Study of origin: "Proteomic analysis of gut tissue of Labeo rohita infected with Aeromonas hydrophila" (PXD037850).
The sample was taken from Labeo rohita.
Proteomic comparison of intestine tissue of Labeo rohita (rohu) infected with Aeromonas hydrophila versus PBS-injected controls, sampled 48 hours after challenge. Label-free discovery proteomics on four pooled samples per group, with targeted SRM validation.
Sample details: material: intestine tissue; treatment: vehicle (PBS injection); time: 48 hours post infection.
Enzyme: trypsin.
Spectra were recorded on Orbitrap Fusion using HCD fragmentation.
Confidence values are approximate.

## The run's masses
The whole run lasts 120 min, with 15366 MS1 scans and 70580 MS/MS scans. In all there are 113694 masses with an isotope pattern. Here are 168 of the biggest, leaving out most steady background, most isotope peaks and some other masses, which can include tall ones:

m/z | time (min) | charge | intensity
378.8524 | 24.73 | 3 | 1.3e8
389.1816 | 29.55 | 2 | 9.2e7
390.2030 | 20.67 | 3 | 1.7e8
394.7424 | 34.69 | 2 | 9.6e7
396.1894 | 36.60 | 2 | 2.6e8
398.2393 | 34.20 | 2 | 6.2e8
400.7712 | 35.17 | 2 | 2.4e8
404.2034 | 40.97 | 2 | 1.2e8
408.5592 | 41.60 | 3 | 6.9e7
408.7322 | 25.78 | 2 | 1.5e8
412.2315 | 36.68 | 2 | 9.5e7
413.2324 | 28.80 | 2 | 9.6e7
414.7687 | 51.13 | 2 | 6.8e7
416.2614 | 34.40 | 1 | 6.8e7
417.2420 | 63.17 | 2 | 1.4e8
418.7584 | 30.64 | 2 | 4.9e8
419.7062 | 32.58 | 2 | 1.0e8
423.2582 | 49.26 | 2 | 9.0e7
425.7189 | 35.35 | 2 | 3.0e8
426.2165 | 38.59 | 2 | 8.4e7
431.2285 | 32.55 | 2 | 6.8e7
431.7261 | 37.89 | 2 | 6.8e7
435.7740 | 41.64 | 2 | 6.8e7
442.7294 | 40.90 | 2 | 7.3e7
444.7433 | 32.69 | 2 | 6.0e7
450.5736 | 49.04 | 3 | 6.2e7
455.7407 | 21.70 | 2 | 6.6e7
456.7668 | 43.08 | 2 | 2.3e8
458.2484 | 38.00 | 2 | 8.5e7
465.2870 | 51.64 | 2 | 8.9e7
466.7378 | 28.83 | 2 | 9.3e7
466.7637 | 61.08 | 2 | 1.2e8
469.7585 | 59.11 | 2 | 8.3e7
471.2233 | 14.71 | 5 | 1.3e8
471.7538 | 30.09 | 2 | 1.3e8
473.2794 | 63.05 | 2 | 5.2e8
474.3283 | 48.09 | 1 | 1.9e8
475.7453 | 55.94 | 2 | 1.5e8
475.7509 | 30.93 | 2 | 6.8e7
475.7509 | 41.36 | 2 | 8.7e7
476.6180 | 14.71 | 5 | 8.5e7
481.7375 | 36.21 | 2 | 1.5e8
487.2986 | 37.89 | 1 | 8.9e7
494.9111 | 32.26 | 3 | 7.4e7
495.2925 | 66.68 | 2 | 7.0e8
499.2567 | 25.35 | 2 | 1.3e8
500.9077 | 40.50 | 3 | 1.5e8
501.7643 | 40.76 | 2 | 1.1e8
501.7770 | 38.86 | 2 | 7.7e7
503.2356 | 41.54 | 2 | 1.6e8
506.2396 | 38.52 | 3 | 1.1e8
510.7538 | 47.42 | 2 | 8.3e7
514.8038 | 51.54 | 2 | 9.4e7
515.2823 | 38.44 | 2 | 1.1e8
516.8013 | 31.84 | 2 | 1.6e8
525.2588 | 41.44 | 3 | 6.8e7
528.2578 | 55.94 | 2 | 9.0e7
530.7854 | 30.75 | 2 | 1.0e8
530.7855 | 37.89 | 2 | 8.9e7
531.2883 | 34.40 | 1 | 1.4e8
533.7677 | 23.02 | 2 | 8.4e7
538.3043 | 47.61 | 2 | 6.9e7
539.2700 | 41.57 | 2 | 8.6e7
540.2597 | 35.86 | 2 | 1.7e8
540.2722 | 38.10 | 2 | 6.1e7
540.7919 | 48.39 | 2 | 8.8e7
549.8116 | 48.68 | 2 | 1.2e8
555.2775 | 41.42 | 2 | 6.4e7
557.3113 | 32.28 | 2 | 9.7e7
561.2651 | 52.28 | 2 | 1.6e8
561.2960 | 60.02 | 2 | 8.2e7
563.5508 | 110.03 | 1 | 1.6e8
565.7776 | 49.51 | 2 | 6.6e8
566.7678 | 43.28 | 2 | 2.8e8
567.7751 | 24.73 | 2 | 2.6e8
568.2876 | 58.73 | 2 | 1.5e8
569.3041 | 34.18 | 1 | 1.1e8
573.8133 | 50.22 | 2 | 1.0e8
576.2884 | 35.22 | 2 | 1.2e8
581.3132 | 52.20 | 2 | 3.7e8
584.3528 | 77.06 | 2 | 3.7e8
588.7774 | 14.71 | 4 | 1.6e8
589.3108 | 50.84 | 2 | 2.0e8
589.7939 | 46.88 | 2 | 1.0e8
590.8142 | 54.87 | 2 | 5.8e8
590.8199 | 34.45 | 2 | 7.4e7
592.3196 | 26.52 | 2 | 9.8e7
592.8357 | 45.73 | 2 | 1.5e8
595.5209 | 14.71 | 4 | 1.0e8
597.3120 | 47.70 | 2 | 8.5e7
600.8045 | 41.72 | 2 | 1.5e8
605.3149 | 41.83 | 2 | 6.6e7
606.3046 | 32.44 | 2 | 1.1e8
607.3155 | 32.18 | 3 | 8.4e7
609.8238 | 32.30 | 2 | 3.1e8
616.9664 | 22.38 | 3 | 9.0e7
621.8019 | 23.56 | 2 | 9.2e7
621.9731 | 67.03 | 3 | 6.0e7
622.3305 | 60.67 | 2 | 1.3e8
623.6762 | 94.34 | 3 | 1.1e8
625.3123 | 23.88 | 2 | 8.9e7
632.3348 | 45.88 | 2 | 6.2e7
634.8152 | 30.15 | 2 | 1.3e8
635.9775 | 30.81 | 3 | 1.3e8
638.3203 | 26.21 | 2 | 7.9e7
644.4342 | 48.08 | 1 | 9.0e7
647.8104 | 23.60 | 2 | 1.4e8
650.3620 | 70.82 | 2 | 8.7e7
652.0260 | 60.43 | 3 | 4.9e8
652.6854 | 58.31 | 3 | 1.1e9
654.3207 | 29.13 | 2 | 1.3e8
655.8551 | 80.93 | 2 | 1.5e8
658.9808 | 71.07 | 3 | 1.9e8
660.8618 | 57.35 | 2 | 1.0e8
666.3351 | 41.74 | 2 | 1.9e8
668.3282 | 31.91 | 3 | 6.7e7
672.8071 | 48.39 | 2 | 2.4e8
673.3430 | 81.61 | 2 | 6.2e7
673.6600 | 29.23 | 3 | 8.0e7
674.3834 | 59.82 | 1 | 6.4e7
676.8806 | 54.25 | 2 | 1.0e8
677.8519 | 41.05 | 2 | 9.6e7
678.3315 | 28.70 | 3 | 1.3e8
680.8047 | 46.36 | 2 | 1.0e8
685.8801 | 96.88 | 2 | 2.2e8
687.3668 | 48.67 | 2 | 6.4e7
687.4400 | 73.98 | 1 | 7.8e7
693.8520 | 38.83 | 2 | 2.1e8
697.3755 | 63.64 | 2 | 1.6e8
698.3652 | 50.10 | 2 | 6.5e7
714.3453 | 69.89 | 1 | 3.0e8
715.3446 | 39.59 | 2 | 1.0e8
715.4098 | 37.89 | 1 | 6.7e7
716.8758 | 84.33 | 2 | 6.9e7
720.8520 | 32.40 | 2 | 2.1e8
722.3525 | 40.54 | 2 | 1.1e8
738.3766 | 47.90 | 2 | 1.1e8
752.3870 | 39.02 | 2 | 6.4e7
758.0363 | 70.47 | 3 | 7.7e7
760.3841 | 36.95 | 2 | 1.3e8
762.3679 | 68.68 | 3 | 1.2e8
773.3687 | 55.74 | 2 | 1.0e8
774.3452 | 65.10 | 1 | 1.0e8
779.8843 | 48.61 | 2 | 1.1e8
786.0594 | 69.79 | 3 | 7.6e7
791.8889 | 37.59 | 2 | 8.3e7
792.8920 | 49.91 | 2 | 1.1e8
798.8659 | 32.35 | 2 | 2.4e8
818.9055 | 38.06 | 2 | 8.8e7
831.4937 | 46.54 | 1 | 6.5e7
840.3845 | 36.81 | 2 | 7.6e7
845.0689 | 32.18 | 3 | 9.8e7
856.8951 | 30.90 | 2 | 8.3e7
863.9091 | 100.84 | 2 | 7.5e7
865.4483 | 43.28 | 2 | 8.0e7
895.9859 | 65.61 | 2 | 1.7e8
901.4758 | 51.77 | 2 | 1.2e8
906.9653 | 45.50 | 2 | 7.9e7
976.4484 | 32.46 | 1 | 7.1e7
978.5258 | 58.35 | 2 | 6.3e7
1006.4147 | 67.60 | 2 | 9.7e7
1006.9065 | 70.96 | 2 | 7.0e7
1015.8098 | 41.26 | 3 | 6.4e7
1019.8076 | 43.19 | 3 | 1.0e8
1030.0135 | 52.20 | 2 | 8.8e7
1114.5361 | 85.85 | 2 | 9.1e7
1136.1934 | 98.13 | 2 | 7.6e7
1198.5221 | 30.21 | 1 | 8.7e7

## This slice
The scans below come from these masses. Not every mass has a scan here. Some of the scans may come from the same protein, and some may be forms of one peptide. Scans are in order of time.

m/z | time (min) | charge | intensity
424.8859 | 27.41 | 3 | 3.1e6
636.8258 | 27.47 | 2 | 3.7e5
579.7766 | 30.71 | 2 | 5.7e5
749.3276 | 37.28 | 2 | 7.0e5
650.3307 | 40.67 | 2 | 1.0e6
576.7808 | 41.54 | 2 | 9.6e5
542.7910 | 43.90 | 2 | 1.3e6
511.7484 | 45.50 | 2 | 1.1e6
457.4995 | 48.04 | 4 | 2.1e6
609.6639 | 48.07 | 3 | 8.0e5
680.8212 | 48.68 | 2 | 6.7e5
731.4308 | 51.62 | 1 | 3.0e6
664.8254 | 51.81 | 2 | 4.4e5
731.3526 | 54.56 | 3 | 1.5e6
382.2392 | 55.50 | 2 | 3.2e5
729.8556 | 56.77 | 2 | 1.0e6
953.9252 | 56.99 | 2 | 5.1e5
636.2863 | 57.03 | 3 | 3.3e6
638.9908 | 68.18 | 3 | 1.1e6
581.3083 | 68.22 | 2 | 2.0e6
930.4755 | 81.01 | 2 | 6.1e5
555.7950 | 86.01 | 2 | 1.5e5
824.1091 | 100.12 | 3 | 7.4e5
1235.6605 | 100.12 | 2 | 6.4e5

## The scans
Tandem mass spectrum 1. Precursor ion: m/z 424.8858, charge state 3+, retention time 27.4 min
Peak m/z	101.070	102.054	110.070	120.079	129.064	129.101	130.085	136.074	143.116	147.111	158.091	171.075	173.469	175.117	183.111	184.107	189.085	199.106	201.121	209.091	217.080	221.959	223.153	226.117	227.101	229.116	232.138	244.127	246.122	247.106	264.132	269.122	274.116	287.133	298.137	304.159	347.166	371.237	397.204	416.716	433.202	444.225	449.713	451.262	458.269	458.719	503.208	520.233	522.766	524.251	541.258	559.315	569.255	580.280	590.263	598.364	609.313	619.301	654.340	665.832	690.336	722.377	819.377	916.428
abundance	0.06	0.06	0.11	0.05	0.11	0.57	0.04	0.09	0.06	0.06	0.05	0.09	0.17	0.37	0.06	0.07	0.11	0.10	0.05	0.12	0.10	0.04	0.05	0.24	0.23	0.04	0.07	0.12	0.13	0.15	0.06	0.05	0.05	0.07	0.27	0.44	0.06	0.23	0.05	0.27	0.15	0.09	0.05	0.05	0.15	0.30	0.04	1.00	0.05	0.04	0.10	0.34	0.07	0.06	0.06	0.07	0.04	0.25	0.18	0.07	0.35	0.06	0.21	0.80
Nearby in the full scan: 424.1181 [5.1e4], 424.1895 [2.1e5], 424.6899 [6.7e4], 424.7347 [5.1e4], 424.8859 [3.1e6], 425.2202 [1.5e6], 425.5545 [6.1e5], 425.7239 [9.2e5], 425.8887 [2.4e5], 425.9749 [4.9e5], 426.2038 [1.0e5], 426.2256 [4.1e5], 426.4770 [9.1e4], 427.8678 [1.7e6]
Rank 1: IDKPEAVSEER, almost certain
Ions assigned: 520.233 is y4, 916.428 is y8, 304.159 is y2, 175.117 is y1, 690.336 is y6, 458.719 is y8(2+), 298.137 is PEA internal, 619.301 is y5, 227.101 is PE internal, 819.377 is y7, 654.340 is b6, 433.202 is y3, 244.127 is DK internal, 209.091 is PE-H2O internal, 189.085 is SE-CO internal, 217.080 is SE internal, 199.106 is PE-CO internal, 287.133 is y2-NH3, 580.280 is y10(2+), 102.054 is Imm-E, 522.766 is y9(2+), 158.091 is y1-NH3, 449.713 is y8-H2O(2+), 397.204 is PEAV internal, 201.121 is a2, 503.208 is y4-NH3, 229.116 is b2

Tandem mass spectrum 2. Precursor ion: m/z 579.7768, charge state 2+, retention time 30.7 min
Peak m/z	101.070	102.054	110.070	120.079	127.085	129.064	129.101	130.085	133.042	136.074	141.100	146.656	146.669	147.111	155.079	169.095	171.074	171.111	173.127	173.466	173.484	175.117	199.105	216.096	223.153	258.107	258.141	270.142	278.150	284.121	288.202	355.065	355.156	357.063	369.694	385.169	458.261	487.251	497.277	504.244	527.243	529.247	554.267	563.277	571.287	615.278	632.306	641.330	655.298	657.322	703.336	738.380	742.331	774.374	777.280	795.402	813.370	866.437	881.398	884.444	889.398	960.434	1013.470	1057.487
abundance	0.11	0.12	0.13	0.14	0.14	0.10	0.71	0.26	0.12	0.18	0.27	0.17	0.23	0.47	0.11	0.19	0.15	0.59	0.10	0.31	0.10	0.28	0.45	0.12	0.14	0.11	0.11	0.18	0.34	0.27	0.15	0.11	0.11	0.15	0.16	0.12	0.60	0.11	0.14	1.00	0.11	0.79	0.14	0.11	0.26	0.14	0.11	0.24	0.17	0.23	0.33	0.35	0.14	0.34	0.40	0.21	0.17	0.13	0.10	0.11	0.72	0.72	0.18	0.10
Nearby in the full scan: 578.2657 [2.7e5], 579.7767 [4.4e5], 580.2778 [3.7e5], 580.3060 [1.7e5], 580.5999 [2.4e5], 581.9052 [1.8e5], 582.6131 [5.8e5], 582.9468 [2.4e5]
Rank 1: TPADAAQPEMK, almost certain
Ions assigned: 504.244 is y4, 529.247 is y10(2+), 960.434 is y9, 889.398 is y8, 129.101 is y1-H2O, 171.111 is a2, 147.111 is y1, 199.105 is b2, 278.150 is y2, 774.374 is y7, 703.336 is y6, 141.100 is PA-CO internal, 284.121 is PAD internal, 130.085 is y1-NH3, 169.095 is PA internal, 270.142 is b3, 655.298 is b7, 615.278 is y5-NH3, 385.169 is b4, 102.054 is Imm-E, 355.156 is QPE internal, 101.070 is Imm-Q, 632.306 is y5, 258.107 is ADA internal, 527.243 is b6, 1057.487 is y10, 881.398 is b9

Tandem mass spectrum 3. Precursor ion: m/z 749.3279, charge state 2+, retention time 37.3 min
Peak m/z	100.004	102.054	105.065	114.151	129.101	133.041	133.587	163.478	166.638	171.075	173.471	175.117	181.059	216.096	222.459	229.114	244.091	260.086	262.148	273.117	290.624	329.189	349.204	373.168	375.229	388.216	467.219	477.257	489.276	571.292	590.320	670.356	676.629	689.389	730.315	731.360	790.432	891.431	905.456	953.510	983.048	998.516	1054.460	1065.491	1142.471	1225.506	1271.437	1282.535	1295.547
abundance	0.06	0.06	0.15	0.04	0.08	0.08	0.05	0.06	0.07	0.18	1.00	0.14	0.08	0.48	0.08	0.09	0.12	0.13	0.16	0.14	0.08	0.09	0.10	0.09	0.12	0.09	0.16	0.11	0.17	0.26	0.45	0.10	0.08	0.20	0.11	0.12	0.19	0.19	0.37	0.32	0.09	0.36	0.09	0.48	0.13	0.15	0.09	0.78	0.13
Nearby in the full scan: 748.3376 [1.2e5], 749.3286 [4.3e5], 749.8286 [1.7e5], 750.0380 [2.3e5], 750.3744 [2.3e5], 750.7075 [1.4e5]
Rank 1: SQGC(cam)C(cam)DTVTNLSR, almost certain
Ions assigned: 1282.535 is y11, 1065.491 is y9, 216.096 is b2, 590.320 is y5, 905.456 is y8, 689.389 is y6, 790.432 is y7, 489.276 is y4, 262.148 is y2, 1225.506 is y10, 273.117 is b3, 175.117 is y1, 375.229 is y3, 133.041 is Imm-C(cam)

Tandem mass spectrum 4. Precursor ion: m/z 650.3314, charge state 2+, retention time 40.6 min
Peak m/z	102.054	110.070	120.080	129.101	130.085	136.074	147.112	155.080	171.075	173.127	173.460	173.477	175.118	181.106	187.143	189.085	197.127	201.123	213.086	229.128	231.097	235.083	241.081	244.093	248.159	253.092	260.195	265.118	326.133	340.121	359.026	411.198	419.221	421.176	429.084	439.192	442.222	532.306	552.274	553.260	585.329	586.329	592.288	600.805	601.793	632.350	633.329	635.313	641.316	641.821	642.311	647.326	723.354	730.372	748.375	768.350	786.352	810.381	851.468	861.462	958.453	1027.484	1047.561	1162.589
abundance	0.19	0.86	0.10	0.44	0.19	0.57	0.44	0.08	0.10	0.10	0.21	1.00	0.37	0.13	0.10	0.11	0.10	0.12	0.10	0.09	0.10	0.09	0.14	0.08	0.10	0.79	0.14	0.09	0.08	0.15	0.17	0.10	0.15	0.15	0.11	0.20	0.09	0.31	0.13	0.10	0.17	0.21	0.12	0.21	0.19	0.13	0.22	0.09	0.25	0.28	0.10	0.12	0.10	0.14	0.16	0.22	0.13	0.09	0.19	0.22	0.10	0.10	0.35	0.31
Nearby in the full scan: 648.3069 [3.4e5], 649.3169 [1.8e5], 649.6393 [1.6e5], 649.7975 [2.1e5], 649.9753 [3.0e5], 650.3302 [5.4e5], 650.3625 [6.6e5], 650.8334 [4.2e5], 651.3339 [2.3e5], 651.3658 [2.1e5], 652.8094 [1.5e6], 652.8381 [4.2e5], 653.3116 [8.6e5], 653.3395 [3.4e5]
Rank 1: HDSVITDLGNTK, almost certain
Ions assigned: 110.070 is Imm-H, 253.092 is b2, 129.101 is y1-H2O, 147.112 is y1, 1047.561 is y10, 532.306 is y5, 1162.589 is y11, 641.821 is precursor-H2O(2+) 13C, 641.316 is precursor-H2O(2+), 861.462 is y8, 768.350 is b7, 439.192 is b4, 130.085 is y1-NH3, 748.375 is y7, 421.176 is b4-H2O, 419.221 is y4, 340.121 is b3, 730.372 is y7-H2O, 552.274 is b5, 647.326 is y6, 248.159 is y2, 411.198 is a4, 635.313 is b6-H2O, 235.083 is b2-H2O

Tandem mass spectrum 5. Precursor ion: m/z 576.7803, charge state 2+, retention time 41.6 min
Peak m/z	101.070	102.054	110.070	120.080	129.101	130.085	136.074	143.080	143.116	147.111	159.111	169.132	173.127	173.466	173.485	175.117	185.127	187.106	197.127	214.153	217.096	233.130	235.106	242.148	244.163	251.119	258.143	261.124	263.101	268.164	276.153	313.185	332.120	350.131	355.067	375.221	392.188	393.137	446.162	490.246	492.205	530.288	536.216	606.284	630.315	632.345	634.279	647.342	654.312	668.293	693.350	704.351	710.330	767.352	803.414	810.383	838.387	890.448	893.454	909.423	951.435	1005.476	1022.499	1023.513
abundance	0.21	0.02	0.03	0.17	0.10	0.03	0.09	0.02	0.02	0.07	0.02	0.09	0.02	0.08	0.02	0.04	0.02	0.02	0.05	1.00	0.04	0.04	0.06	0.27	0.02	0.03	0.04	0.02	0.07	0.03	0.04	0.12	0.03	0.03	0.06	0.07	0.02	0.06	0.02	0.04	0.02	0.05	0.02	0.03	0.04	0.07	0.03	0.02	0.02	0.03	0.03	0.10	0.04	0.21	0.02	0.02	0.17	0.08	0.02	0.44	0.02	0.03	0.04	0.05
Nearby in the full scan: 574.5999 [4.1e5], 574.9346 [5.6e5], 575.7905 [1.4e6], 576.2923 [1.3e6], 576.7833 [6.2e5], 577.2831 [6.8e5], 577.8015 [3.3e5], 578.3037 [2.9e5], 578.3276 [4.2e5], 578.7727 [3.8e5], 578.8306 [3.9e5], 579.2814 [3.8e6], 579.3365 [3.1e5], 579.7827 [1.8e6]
Rank 1: FDSVSDNLQK, almost certain
Ions assigned: 101.070 is Imm-Q, 120.080 is Imm-F, 704.351 is y6, 129.101 is y1-H2O, 890.448 is y8, 263.101 is b2, 147.111 is y1, 235.106 is a2, 258.143 is y2-NH3, 1005.476 is y9, 130.085 is y1-NH3, 350.131 is b3, 332.120 is b3-H2O, 803.414 is y7

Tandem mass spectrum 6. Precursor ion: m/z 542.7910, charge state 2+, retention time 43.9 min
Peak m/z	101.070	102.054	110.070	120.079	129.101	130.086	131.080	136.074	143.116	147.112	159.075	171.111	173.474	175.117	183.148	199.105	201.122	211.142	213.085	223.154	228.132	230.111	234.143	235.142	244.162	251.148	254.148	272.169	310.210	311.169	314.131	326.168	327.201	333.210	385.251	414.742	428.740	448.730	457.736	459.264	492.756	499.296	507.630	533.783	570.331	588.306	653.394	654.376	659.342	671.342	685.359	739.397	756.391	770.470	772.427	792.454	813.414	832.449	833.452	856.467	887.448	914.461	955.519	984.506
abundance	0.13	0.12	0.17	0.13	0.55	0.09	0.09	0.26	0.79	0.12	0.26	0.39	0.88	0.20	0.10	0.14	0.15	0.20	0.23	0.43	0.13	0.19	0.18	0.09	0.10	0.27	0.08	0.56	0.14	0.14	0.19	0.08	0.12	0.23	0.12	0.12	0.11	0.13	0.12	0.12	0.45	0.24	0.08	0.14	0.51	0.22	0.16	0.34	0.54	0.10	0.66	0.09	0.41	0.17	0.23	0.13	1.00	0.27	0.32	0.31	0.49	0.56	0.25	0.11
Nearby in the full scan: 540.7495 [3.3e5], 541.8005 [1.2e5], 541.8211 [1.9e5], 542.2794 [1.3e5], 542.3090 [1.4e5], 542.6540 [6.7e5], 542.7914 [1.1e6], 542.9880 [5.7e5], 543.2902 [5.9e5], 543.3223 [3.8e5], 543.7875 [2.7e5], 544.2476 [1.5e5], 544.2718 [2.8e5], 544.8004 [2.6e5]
Rank 1: GLTGADANIPR, almost certain
Ions assigned: 813.414 is b9, 143.116 is a2, 685.359 is y6, 272.169 is y2, 914.461 is y9, 570.331 is y5, 756.391 is y7, 171.111 is b2, 499.296 is y4, 175.117 is y1, 230.111 is TGA internal, 533.783 is precursor-H2O(2+), 311.169 is b4-H2O, 448.730 is y9-H2O(2+), 457.736 is y9(2+), 385.251 is y3, 244.162 is a3, 254.148 is b3-H2O

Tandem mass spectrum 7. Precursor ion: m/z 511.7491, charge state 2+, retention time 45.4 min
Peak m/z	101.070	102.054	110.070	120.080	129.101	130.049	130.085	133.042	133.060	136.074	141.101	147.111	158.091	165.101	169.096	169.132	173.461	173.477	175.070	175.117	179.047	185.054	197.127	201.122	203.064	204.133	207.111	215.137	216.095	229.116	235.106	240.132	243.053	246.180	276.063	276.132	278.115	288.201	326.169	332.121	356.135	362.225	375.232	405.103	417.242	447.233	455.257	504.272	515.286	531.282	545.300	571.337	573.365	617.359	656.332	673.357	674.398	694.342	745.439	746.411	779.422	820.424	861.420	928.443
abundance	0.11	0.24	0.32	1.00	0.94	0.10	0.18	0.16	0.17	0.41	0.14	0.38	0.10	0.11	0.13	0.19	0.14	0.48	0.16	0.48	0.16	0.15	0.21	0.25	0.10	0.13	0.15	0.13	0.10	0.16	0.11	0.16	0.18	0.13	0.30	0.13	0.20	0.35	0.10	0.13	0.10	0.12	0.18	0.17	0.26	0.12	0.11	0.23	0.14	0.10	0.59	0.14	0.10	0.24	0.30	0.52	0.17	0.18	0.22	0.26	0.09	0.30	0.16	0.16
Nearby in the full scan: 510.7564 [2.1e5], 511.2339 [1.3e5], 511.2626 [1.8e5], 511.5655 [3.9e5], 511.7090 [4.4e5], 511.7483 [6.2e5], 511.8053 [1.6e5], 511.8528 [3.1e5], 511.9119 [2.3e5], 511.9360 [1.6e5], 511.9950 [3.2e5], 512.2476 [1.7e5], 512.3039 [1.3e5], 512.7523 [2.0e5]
Rank 1: DSFQQELR, almost certain
Ions assigned: 120.080 is Imm-F, 545.300 is y4, 673.357 is y5, 175.117 is y1, 288.201 is y2, 820.424 is y6, 656.332 is y5-NH3, 417.242 is y3, 102.054 is Imm-E, 175.070 is a2, 185.054 is b2-H2O, 332.121 is b3-H2O, 101.070 is Imm-Q, 158.091 is y1-NH3, 203.064 is b2

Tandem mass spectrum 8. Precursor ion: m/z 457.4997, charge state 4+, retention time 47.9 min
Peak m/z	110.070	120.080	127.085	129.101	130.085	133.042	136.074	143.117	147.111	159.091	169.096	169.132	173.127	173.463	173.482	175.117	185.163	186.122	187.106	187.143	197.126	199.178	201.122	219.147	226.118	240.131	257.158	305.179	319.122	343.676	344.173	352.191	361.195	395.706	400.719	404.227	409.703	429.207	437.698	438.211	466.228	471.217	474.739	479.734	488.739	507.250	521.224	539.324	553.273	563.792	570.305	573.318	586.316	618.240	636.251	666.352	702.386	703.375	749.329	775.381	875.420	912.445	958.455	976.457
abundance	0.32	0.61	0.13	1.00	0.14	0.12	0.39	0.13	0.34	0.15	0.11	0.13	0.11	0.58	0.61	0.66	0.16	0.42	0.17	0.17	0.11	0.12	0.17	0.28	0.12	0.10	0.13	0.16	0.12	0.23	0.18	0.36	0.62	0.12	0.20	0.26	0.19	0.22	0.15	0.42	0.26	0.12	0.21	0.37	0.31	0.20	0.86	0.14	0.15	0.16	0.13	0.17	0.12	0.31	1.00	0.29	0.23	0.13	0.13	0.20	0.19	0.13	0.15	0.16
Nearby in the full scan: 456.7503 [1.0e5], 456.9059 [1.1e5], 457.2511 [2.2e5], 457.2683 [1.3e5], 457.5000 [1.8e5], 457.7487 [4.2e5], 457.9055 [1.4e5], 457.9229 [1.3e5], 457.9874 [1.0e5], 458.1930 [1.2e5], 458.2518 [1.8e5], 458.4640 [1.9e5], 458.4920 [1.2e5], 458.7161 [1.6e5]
Rank 1: AGKFPSLLTHNENLGTK, almost certain
Ions assigned: 129.101 is y1-H2O, 120.080 is b3-H2O(2+), 147.111 is y1, 110.070 is Imm-H, 404.227 is b4, 507.250 is y9(2+), 775.381 is y7, 201.122 is y4-NH3(2+), 305.179 is y3, 563.792 is y10(2+), 130.085 is y1-NH3, 912.445 is y8, 703.375 is y13-H2O(2+), 257.158 is b3, 240.131 is b3-NH3

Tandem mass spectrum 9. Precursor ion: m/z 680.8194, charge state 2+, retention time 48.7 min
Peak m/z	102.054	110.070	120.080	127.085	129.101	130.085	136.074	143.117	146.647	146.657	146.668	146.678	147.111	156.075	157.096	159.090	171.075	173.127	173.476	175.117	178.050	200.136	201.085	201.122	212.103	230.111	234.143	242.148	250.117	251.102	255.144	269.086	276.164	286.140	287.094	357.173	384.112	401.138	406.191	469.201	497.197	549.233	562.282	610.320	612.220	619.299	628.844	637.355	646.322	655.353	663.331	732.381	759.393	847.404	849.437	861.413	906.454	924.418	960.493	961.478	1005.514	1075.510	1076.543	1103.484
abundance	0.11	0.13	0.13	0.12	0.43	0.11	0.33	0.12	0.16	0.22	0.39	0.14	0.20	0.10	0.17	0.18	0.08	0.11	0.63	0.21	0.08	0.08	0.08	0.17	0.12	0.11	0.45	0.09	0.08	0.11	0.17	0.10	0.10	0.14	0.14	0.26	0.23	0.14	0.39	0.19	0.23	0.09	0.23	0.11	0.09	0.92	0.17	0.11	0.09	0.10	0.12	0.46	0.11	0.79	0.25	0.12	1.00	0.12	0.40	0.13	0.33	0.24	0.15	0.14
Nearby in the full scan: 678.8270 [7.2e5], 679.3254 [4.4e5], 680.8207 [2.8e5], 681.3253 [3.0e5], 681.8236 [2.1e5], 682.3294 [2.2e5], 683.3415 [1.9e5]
Rank 1: GGGNDLDIGGVGDSK, almost certain
Ions assigned: 619.299 is y7, 847.404 is y9, 732.381 is y8, 234.143 is y2, 129.101 is y1-H2O, 960.493 is y10, 406.191 is y4, 1075.510 is y11, 562.282 is y6, 384.112 is b5-NH3, 497.197 is b6-NH3, 147.111 is y1, 287.094 is GND internal, 401.138 is b5, 130.085 is y1-NH3, 269.086 is b4-NH3, 612.220 is b7-NH3
Probable co-eluting peptide: GVEAVGGSLSVSGSR, charge 2, m/z 681.36; its peaks: 157.096 is b2, 175.117 is y1, 286.140 is b3, 357.173 is b4, 849.437 is y9, 906.454 is y10

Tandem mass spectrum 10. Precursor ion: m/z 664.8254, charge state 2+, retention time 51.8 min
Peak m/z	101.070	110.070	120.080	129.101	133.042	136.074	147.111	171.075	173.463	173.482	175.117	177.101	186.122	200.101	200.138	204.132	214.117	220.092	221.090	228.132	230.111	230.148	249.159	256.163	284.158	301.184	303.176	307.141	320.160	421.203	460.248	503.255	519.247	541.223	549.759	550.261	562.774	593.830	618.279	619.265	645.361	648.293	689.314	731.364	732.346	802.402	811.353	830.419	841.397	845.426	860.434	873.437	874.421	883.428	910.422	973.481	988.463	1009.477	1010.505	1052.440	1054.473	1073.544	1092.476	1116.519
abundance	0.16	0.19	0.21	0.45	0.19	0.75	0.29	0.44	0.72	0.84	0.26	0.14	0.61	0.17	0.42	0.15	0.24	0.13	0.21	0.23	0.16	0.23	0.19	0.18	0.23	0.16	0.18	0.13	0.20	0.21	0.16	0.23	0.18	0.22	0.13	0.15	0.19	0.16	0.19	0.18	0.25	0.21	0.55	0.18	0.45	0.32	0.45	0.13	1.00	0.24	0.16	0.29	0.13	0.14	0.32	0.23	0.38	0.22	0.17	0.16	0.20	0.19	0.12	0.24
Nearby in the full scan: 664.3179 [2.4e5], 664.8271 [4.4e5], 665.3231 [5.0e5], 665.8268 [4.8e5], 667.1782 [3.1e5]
Rank 1: YGVVVYEGETGR, almost certain
Ions assigned: 136.074 is Imm-Y, 811.353 is y7, 910.422 is y8, 175.117 is y1, 1009.477 is y9, 221.090 is b2, 648.293 is y6, 320.160 is b3, 519.247 is y5
Probable co-eluting peptide: NVQDAIADAEQR, charge 2, m/z 665.32; its peaks: 214.117 is b2, 303.176 is y2, 503.255 is y4, 618.279 is y5, 689.314 is y6, 802.402 is y7, 873.437 is y8, 988.463 is y9, 1116.519 is y10

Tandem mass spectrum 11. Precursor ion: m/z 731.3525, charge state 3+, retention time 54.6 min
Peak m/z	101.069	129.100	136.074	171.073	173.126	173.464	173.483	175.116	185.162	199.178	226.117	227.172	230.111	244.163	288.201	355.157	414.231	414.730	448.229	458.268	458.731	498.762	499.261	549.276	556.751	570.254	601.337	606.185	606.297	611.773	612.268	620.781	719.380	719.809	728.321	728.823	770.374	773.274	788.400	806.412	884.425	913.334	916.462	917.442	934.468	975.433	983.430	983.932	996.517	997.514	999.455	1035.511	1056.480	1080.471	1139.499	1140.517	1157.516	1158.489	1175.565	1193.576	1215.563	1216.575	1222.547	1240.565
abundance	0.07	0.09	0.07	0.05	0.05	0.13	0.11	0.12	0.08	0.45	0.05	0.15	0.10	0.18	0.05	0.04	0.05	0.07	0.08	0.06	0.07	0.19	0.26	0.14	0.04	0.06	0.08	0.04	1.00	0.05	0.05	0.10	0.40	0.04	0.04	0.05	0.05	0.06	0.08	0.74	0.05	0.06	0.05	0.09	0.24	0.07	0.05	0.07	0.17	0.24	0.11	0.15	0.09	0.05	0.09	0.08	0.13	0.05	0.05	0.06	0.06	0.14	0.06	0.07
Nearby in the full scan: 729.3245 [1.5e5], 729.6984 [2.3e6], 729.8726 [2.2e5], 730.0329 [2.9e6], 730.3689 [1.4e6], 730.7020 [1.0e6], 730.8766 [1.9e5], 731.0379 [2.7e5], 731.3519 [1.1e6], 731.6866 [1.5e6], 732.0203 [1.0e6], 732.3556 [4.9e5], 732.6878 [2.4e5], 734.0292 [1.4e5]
Rank 1: LIYDHQNDGTTQSLGTC(cam)LR, almost certain
Ions assigned: 606.297 is y5, 806.412 is y7, 199.178 is a2, 719.380 is y6, 934.468 is y8, 1035.511 is y9, 227.172 is b2, 549.276 is y4, 1157.516 is b10, 175.116 is y1, 999.455 is b8, 230.111 is TQ internal, 620.781 is b11-H2O(2+), 1139.499 is b10-H2O, 1056.480 is b9, 917.442 is y8-NH3, 788.400 is y7-H2O, 448.229 is y3, 458.731 is y8-H2O(2+), 983.932 is y17(2+) 13C, 136.074 is Imm-Y, 1240.565 is b11-H2O, 101.069 is Imm-Q, 570.254 is b10-H2O(2+), 1193.576 is y11, 916.462 is y8-H2O, 728.823 is b13-NH3(2+), 288.201 is y2, 884.425 is b7, 1175.565 is y11-H2O, 770.374 is b6, 983.430 is y17(2+), 728.321 is b13-H2O(2+)

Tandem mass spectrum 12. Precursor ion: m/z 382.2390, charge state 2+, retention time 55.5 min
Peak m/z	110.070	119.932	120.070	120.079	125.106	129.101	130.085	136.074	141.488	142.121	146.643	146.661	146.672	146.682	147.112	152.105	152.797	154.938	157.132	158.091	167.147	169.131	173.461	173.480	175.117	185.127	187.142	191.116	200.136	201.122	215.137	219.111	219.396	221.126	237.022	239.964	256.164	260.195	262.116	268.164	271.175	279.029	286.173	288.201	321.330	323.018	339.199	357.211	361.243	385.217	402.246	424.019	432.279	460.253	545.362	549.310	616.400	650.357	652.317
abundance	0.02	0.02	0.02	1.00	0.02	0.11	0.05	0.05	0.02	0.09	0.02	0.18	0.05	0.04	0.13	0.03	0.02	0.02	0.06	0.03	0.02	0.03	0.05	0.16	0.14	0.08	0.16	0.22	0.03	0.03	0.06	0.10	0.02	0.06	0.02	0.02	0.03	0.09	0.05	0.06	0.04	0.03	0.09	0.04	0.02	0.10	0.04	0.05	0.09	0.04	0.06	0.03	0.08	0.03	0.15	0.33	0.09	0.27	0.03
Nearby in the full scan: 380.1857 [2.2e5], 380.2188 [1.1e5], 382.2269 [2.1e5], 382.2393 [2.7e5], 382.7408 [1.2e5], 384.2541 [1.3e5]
Rank 1: FALATLK, almost certain
Ions assigned: 120.079 is Imm-F, 191.116 is a2, 187.142 is TL-CO internal, 545.362 is y5, 147.112 is y1, 129.101 is y1-H2O, 219.111 is b2, 286.173 is LAT internal, 616.400 is y6, 260.195 is y2, 361.243 is y3, 432.279 is y4, 185.127 is AL internal, 268.164 is LAT-H2O internal, 215.137 is TL internal, 157.132 is AL-CO internal, 130.085 is y1-NH3, 357.211 is ALAT internal, 385.217 is b4-H2O, 256.164 is ALA internal

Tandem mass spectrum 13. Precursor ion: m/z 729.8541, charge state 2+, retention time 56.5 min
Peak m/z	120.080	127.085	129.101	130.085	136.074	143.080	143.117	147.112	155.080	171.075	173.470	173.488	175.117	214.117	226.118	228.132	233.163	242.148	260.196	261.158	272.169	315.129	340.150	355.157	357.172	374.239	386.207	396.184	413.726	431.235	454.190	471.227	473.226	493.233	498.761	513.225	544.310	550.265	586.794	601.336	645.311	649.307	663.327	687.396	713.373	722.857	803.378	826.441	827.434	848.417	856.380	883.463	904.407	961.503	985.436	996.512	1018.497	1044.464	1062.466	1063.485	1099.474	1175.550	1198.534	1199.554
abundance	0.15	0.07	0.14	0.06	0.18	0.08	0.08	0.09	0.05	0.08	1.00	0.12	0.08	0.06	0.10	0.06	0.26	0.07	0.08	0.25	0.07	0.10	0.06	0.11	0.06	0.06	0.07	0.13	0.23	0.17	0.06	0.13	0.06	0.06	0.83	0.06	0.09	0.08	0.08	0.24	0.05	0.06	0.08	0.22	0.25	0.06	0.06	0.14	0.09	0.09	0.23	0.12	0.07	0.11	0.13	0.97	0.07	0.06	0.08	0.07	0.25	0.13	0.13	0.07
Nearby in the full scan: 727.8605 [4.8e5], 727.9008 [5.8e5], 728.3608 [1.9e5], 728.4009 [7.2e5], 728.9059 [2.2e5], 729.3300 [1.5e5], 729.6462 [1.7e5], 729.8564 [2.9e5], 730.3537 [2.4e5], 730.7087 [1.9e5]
Rank 1: IFVNEGSYYNPR, almost certain
Ions assigned: 233.163 is a2, 1099.474 is y9, 261.158 is b2, 856.380 is y7, 136.074 is Imm-Y, 120.080 is Imm-F, 985.436 is y8, 1198.534 is y10, 175.117 is y1, 386.207 is y3, 272.169 is y2

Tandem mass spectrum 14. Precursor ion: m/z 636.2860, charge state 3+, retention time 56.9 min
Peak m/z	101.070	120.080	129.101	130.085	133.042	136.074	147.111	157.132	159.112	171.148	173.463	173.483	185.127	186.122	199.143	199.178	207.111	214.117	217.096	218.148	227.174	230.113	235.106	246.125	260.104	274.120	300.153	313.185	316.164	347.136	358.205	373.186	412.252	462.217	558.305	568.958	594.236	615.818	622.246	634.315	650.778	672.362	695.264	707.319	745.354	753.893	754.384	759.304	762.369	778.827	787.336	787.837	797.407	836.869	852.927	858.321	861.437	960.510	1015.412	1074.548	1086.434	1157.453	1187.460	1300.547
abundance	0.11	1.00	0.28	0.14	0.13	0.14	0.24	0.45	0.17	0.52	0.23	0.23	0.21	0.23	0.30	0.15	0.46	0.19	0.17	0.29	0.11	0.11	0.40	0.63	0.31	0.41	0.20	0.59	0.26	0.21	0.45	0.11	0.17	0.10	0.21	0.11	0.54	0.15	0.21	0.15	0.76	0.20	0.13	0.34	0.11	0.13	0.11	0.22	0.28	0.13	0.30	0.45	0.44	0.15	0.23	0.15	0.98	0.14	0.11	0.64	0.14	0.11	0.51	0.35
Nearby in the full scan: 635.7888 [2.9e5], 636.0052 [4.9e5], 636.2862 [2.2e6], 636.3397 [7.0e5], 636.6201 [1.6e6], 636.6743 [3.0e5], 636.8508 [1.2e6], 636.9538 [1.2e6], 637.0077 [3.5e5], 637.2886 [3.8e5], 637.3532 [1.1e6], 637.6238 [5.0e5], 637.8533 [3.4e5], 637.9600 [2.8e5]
Rank 1: FSVC(cam)ILGDQQHC(cam)DEAK, almost certain
Ions assigned: 120.080 is Imm-F, 650.778 is y11(2+), 594.236 is y10(2+), 1187.460 is y10, 207.111 is a2, 787.837 is y13(2+) 13C, 235.106 is b2, 1300.547 is y11, 707.319 is y12(2+), 787.336 is y13(2+), 218.148 is y2, 129.101 is y1-H2O, 316.164 is b3-H2O, 147.111 is y1, 759.304 is y6, 347.136 is SVC(cam) internal, 622.246 is y5, 217.096 is b2-H2O, 836.869 is y14(2+), 130.085 is y1-NH3, 133.042 is Imm-C(cam), 778.827 is y13-NH3(2+), 373.186 is VC(cam)I internal, 101.070 is Imm-Q, 1015.412 is y8, 462.217 is y4

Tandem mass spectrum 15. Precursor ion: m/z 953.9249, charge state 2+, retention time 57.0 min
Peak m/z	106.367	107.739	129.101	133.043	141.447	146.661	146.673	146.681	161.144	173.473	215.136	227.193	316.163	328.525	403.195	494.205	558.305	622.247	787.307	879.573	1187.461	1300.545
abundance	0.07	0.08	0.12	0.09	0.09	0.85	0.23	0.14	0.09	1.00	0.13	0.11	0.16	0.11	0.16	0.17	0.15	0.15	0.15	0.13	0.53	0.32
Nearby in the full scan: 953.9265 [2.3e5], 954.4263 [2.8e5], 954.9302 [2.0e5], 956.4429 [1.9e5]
Same neutral mass as scan 14, in a different charge state and at about the same time. Shared peaks include that scan's y5, y10 and y11.
Rank 1: FSVC(cam)ILGDQQHC(cam)DEAK, highly likely
Ions assigned: 1187.461 is y10, 1300.545 is y11, 494.205 is b4, 316.163 is b3-H2O, 622.247 is y5, 129.101 is y1-H2O, 133.043 is Imm-C(cam)

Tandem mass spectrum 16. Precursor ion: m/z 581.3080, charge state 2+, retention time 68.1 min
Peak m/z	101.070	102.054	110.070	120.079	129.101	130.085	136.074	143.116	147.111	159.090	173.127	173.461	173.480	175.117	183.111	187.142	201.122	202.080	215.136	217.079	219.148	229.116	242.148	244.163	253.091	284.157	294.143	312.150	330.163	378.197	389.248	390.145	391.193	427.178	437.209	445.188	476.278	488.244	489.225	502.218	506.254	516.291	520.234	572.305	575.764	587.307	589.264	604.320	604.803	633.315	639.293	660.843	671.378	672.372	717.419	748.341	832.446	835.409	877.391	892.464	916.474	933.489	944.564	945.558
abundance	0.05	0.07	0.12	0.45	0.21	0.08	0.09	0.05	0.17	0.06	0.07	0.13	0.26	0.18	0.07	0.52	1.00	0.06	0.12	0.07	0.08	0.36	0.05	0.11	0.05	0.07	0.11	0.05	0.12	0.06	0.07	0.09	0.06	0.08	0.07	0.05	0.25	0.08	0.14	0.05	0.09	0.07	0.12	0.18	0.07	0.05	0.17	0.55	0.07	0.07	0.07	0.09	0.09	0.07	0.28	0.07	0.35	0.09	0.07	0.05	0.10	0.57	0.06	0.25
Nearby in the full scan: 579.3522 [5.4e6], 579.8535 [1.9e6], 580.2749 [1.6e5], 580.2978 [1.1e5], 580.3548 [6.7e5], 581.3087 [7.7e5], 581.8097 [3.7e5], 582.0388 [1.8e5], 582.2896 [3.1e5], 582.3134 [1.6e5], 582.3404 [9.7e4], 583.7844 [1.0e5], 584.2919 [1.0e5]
Rank 1: DLTDLQSTLR, almost certain
Ions assigned: 201.122 is a2, 933.489 is y8, 229.116 is b2, 832.446 is y7, 717.419 is y6, 476.278 is y4, 175.117 is y1, 330.163 is b3, 916.474 is y8-NH3, 427.178 is b4-H2O, 389.248 is y3, 101.070 is Imm-Q, 445.188 is b4, 587.307 is y5-NH3, 312.150 is b3-H2O

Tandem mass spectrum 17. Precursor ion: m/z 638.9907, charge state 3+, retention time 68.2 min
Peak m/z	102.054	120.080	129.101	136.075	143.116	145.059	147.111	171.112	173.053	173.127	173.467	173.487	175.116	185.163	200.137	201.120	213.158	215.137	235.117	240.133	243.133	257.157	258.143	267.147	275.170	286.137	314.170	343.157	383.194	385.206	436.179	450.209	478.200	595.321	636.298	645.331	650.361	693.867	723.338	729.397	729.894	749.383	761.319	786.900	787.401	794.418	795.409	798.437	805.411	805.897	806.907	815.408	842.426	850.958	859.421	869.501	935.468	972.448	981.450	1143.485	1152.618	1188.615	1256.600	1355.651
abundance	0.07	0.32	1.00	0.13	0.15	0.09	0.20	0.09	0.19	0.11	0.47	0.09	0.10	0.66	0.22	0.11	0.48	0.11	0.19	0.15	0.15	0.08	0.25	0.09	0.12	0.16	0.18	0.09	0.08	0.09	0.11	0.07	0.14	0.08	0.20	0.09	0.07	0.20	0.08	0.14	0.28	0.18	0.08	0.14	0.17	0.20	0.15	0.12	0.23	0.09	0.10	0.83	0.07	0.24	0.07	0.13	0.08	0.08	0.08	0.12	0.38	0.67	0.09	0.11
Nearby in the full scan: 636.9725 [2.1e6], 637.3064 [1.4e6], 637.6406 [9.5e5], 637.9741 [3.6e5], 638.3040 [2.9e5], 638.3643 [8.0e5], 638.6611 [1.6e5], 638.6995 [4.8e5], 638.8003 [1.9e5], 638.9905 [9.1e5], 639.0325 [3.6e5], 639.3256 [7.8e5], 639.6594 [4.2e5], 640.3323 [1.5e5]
Rank 1: DGLGDAPHPDAPGLDLVQK, almost certain
Ions assigned: 129.101 is y1-H2O, 815.408 is y16(2+), 1152.618 is y11, 258.143 is a3, 147.111 is y1, 693.867 is y13(2+), 173.053 is b2, 787.401 is y15(2+) 13C, 286.137 is b3, 786.900 is y15(2+), 869.501 is y8, 275.170 is y2, 1143.485 is b12, 806.907 is y16-NH3(2+), 145.059 is a2, 343.157 is b4, 645.331 is y12(2+), 257.157 is y2-H2O
Probable co-eluting peptide: VLIEAAKPGVSVLSLC(cam)EK, charge 3, m/z 638.36; its peaks: 213.158 is b2, 436.179 is y3, 636.298 is y5, 749.383 is y6, 1188.615 is y11

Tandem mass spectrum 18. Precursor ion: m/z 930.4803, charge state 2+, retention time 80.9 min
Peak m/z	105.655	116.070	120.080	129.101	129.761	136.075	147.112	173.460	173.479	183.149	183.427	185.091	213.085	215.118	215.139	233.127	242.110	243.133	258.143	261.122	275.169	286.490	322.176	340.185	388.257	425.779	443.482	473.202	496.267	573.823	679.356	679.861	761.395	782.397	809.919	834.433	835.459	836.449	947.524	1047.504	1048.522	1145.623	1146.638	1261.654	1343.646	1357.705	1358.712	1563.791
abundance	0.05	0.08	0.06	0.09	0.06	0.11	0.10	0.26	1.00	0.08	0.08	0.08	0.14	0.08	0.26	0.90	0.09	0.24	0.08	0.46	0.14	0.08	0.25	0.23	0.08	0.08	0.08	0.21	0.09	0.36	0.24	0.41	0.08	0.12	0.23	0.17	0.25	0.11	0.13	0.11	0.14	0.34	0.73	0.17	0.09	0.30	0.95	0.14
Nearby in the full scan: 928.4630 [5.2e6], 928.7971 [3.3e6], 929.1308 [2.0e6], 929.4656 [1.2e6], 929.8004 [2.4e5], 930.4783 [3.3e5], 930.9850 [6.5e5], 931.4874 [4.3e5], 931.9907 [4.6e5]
Rank 1: ELPYPDPTIGQFNIQK, almost certain
Ions assigned: 1145.623 is y10, 1357.705 is y12, 215.139 is a2, 322.176 is b3-H2O, 243.133 is b2, 679.356 is y12(2+), 340.185 is b3, 473.202 is PYPD internal, 834.433 is y7, 275.169 is y2, 947.524 is y8, 136.075 is Imm-Y, 147.112 is y1, 129.101 is y1-H2O, 388.257 is y3, 258.143 is y2-NH3, 120.080 is Imm-F

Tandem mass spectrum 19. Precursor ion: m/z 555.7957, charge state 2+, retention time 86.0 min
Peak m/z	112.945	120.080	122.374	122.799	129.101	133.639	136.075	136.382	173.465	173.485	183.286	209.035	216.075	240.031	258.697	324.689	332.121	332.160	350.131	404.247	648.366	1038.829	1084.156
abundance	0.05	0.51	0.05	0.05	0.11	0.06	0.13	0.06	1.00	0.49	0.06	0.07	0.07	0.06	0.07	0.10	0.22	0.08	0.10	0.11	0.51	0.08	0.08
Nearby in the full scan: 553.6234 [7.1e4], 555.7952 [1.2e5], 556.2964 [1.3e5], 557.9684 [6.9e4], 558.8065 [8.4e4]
Rank 1: DSFIPFSIGK, highly likely
Ions assigned: 120.080 is Imm-F, 648.366 is y6, 332.121 is b3-H2O, 129.101 is y1-H2O, 404.247 is y4, 324.689 is y6(2+), 350.131 is b3, 332.160 is PFS internal

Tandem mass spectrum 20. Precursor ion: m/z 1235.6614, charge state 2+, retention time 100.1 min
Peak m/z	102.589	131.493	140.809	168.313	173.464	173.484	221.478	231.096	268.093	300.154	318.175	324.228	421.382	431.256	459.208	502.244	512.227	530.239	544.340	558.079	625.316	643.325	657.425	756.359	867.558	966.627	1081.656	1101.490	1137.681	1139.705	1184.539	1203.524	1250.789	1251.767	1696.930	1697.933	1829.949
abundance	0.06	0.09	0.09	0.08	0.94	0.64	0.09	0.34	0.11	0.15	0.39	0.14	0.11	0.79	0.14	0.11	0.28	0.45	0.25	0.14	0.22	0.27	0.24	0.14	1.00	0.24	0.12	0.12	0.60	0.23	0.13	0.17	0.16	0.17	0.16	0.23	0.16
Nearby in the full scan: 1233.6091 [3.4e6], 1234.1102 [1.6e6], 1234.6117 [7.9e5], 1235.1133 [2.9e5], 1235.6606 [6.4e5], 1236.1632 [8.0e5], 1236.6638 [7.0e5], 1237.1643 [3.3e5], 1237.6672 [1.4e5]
Rank 1: TELDALMTDETIGNVPILILGNK, almost certain
Ions assigned: 867.558 is y8, 431.256 is y4, 1137.681 is y11, 530.239 is b5, 318.175 is y3, 231.096 is b2, 512.227 is b5-H2O, 643.325 is b6, 544.340 is y5, 966.627 is y9, 657.425 is y6, 1697.933 is y16 13C, 625.316 is b6-H2O, 1250.789 is y12, 1696.930 is y16, 300.154 is LDA internal, 324.228 is PIL internal, 459.208 is b4, 756.359 is b7-H2O, 502.244 is a5

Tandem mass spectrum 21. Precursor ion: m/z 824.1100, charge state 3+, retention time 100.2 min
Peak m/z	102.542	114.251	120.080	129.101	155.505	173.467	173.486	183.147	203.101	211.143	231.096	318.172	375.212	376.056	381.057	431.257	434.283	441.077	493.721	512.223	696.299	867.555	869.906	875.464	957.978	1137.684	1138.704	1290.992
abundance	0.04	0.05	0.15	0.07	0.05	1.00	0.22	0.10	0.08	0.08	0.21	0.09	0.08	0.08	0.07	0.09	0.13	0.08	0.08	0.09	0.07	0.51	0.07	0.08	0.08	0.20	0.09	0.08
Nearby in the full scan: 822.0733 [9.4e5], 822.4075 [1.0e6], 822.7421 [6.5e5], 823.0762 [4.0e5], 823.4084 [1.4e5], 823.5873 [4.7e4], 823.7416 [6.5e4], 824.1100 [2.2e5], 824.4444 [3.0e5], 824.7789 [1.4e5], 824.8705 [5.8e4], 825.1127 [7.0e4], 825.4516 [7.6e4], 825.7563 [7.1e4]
The same neutral mass as scan 20, at another charge and at about the same time. The peaks in common include scan 20's b2, y3, y4, y8 and y11.
Rank 1: TELDALMTDETIGNVPILILGNK, about even
Ions assigned: 867.555 is y8, 231.096 is b2, 1137.684 is y11, 434.283 is y8(2+), 318.172 is y3, 512.223 is b5-H2O, 431.257 is y4, 203.101 is a2, 129.101 is y1-H2O

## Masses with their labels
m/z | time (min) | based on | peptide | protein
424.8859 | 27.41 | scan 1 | IDKPEAVSEER | small monomeric GTPase (A0A498LDZ5)
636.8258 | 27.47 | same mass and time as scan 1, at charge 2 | IDKPEAVSEER | small monomeric GTPase (A0A498LDZ5)
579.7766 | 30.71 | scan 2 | TPADAAQPEMK | EMILIN-1 (A0ABQ8LU59)
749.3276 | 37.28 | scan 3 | SQGC(cam)C(cam)DTVTNLSR | EMILIN-1 (A0ABQ8LU59)
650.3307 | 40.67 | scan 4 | HDSVITDLGNTK | EMILIN-1 (A0ABQ8LU59)
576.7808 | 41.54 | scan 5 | FDSVSDNLQK | EMILIN-1 (A0ABQ8LU59)
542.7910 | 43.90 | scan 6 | GLTGADANIPR | EMILIN-1 (A0ABQ8LU59)
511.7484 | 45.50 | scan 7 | DSFQQELR | EMILIN-1 (A0ABQ8LU59)
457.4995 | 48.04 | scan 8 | AGKFPSLLTHNENLGTK | Large ribosomal subunit protein uL1 (A0A498NF37)
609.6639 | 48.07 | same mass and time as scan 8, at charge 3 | AGKFPSLLTHNENLGTK | Large ribosomal subunit protein uL1 (A0A498NF37)
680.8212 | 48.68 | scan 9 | GGGNDLDIGGVGDSK | EMILIN-1 (A0ABQ8LU59)
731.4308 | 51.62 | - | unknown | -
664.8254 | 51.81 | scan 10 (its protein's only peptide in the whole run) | YGVVVYEGETGR | mannose-1-phosphate guanylyltransferase (A0ABQ8LJP8) (rests on one peptide)
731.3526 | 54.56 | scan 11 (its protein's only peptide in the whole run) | LIYDHQNDGTTQSLGTC(cam)LR | ERGIC-53 (A0A498LJT3) (rests on one peptide)
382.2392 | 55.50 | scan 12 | FALATLK | Cytochrome P450 2J6-like protein (A0A498LSD6)
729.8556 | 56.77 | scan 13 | IFVNEGSYYNPR | EMILIN-1 (A0ABQ8LU59)
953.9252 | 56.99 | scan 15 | FSVC(cam)ILGDQQHC(cam)DEAK | Large ribosomal subunit protein uL1 (A0A498NF37)
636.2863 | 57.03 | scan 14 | FSVC(cam)ILGDQQHC(cam)DEAK | Large ribosomal subunit protein uL1 (A0A498NF37)
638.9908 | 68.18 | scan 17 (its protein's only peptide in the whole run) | DGLGDAPHPDAPGLDLVQK | Inosine-uridine preferring nucleoside hydrolase-like protein (A0A498NDR9) (rests on one peptide)
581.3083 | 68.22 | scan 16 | DLTDLQSTLR | EMILIN-1 (A0ABQ8LU59)
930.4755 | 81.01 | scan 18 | ELPYPDPTIGQFNIQK | Heat shock 70 kDa 4-like protein (A0A498N2T4)
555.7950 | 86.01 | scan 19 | DSFIPFSIGK | a variant or close relative of Cytochrome P450 2J6-like protein (A0A498LSD6)
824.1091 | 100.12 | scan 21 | TELDALMTDETIGNVPILILGNK (uncertain) | small monomeric GTPase (A0A498LDZ5), if the peptide is right
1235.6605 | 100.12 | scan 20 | TELDALMTDETIGNVPILILGNK | small monomeric GTPase (A0A498LDZ5)

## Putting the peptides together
- Scans 1 and 20: 2 peptides of small monomeric GTPase (ROHU_008522, A0A498LDZ5). These scans cover residues 175-208 of its 260 residues. Scan 21 may belong here too.
- Scans 2, 3, 4, 5, 6, 7, 9, 13 and 16: 9 peptides of EMILIN-1 (H4Q32_010834, A0ABQ8LU59). These scans cover residues 139-148, 168-178, 214-228, 297-309, 393-400, 679-690, 757-766, 841-851 and 873-884 of its 994 residues.
- Scans 8, 14 and 15: 2 peptides of Large ribosomal subunit protein uL1 (ROHU_018533, A0A498NF37). These scans cover residues 1130-1145 and 1198-1214 of its 1562 residues.
- Scans 12 and 19: 2 peptides of Cytochrome P450 2J6-like protein (ROHU_031109, A0A498LSD6) or of its close relatives.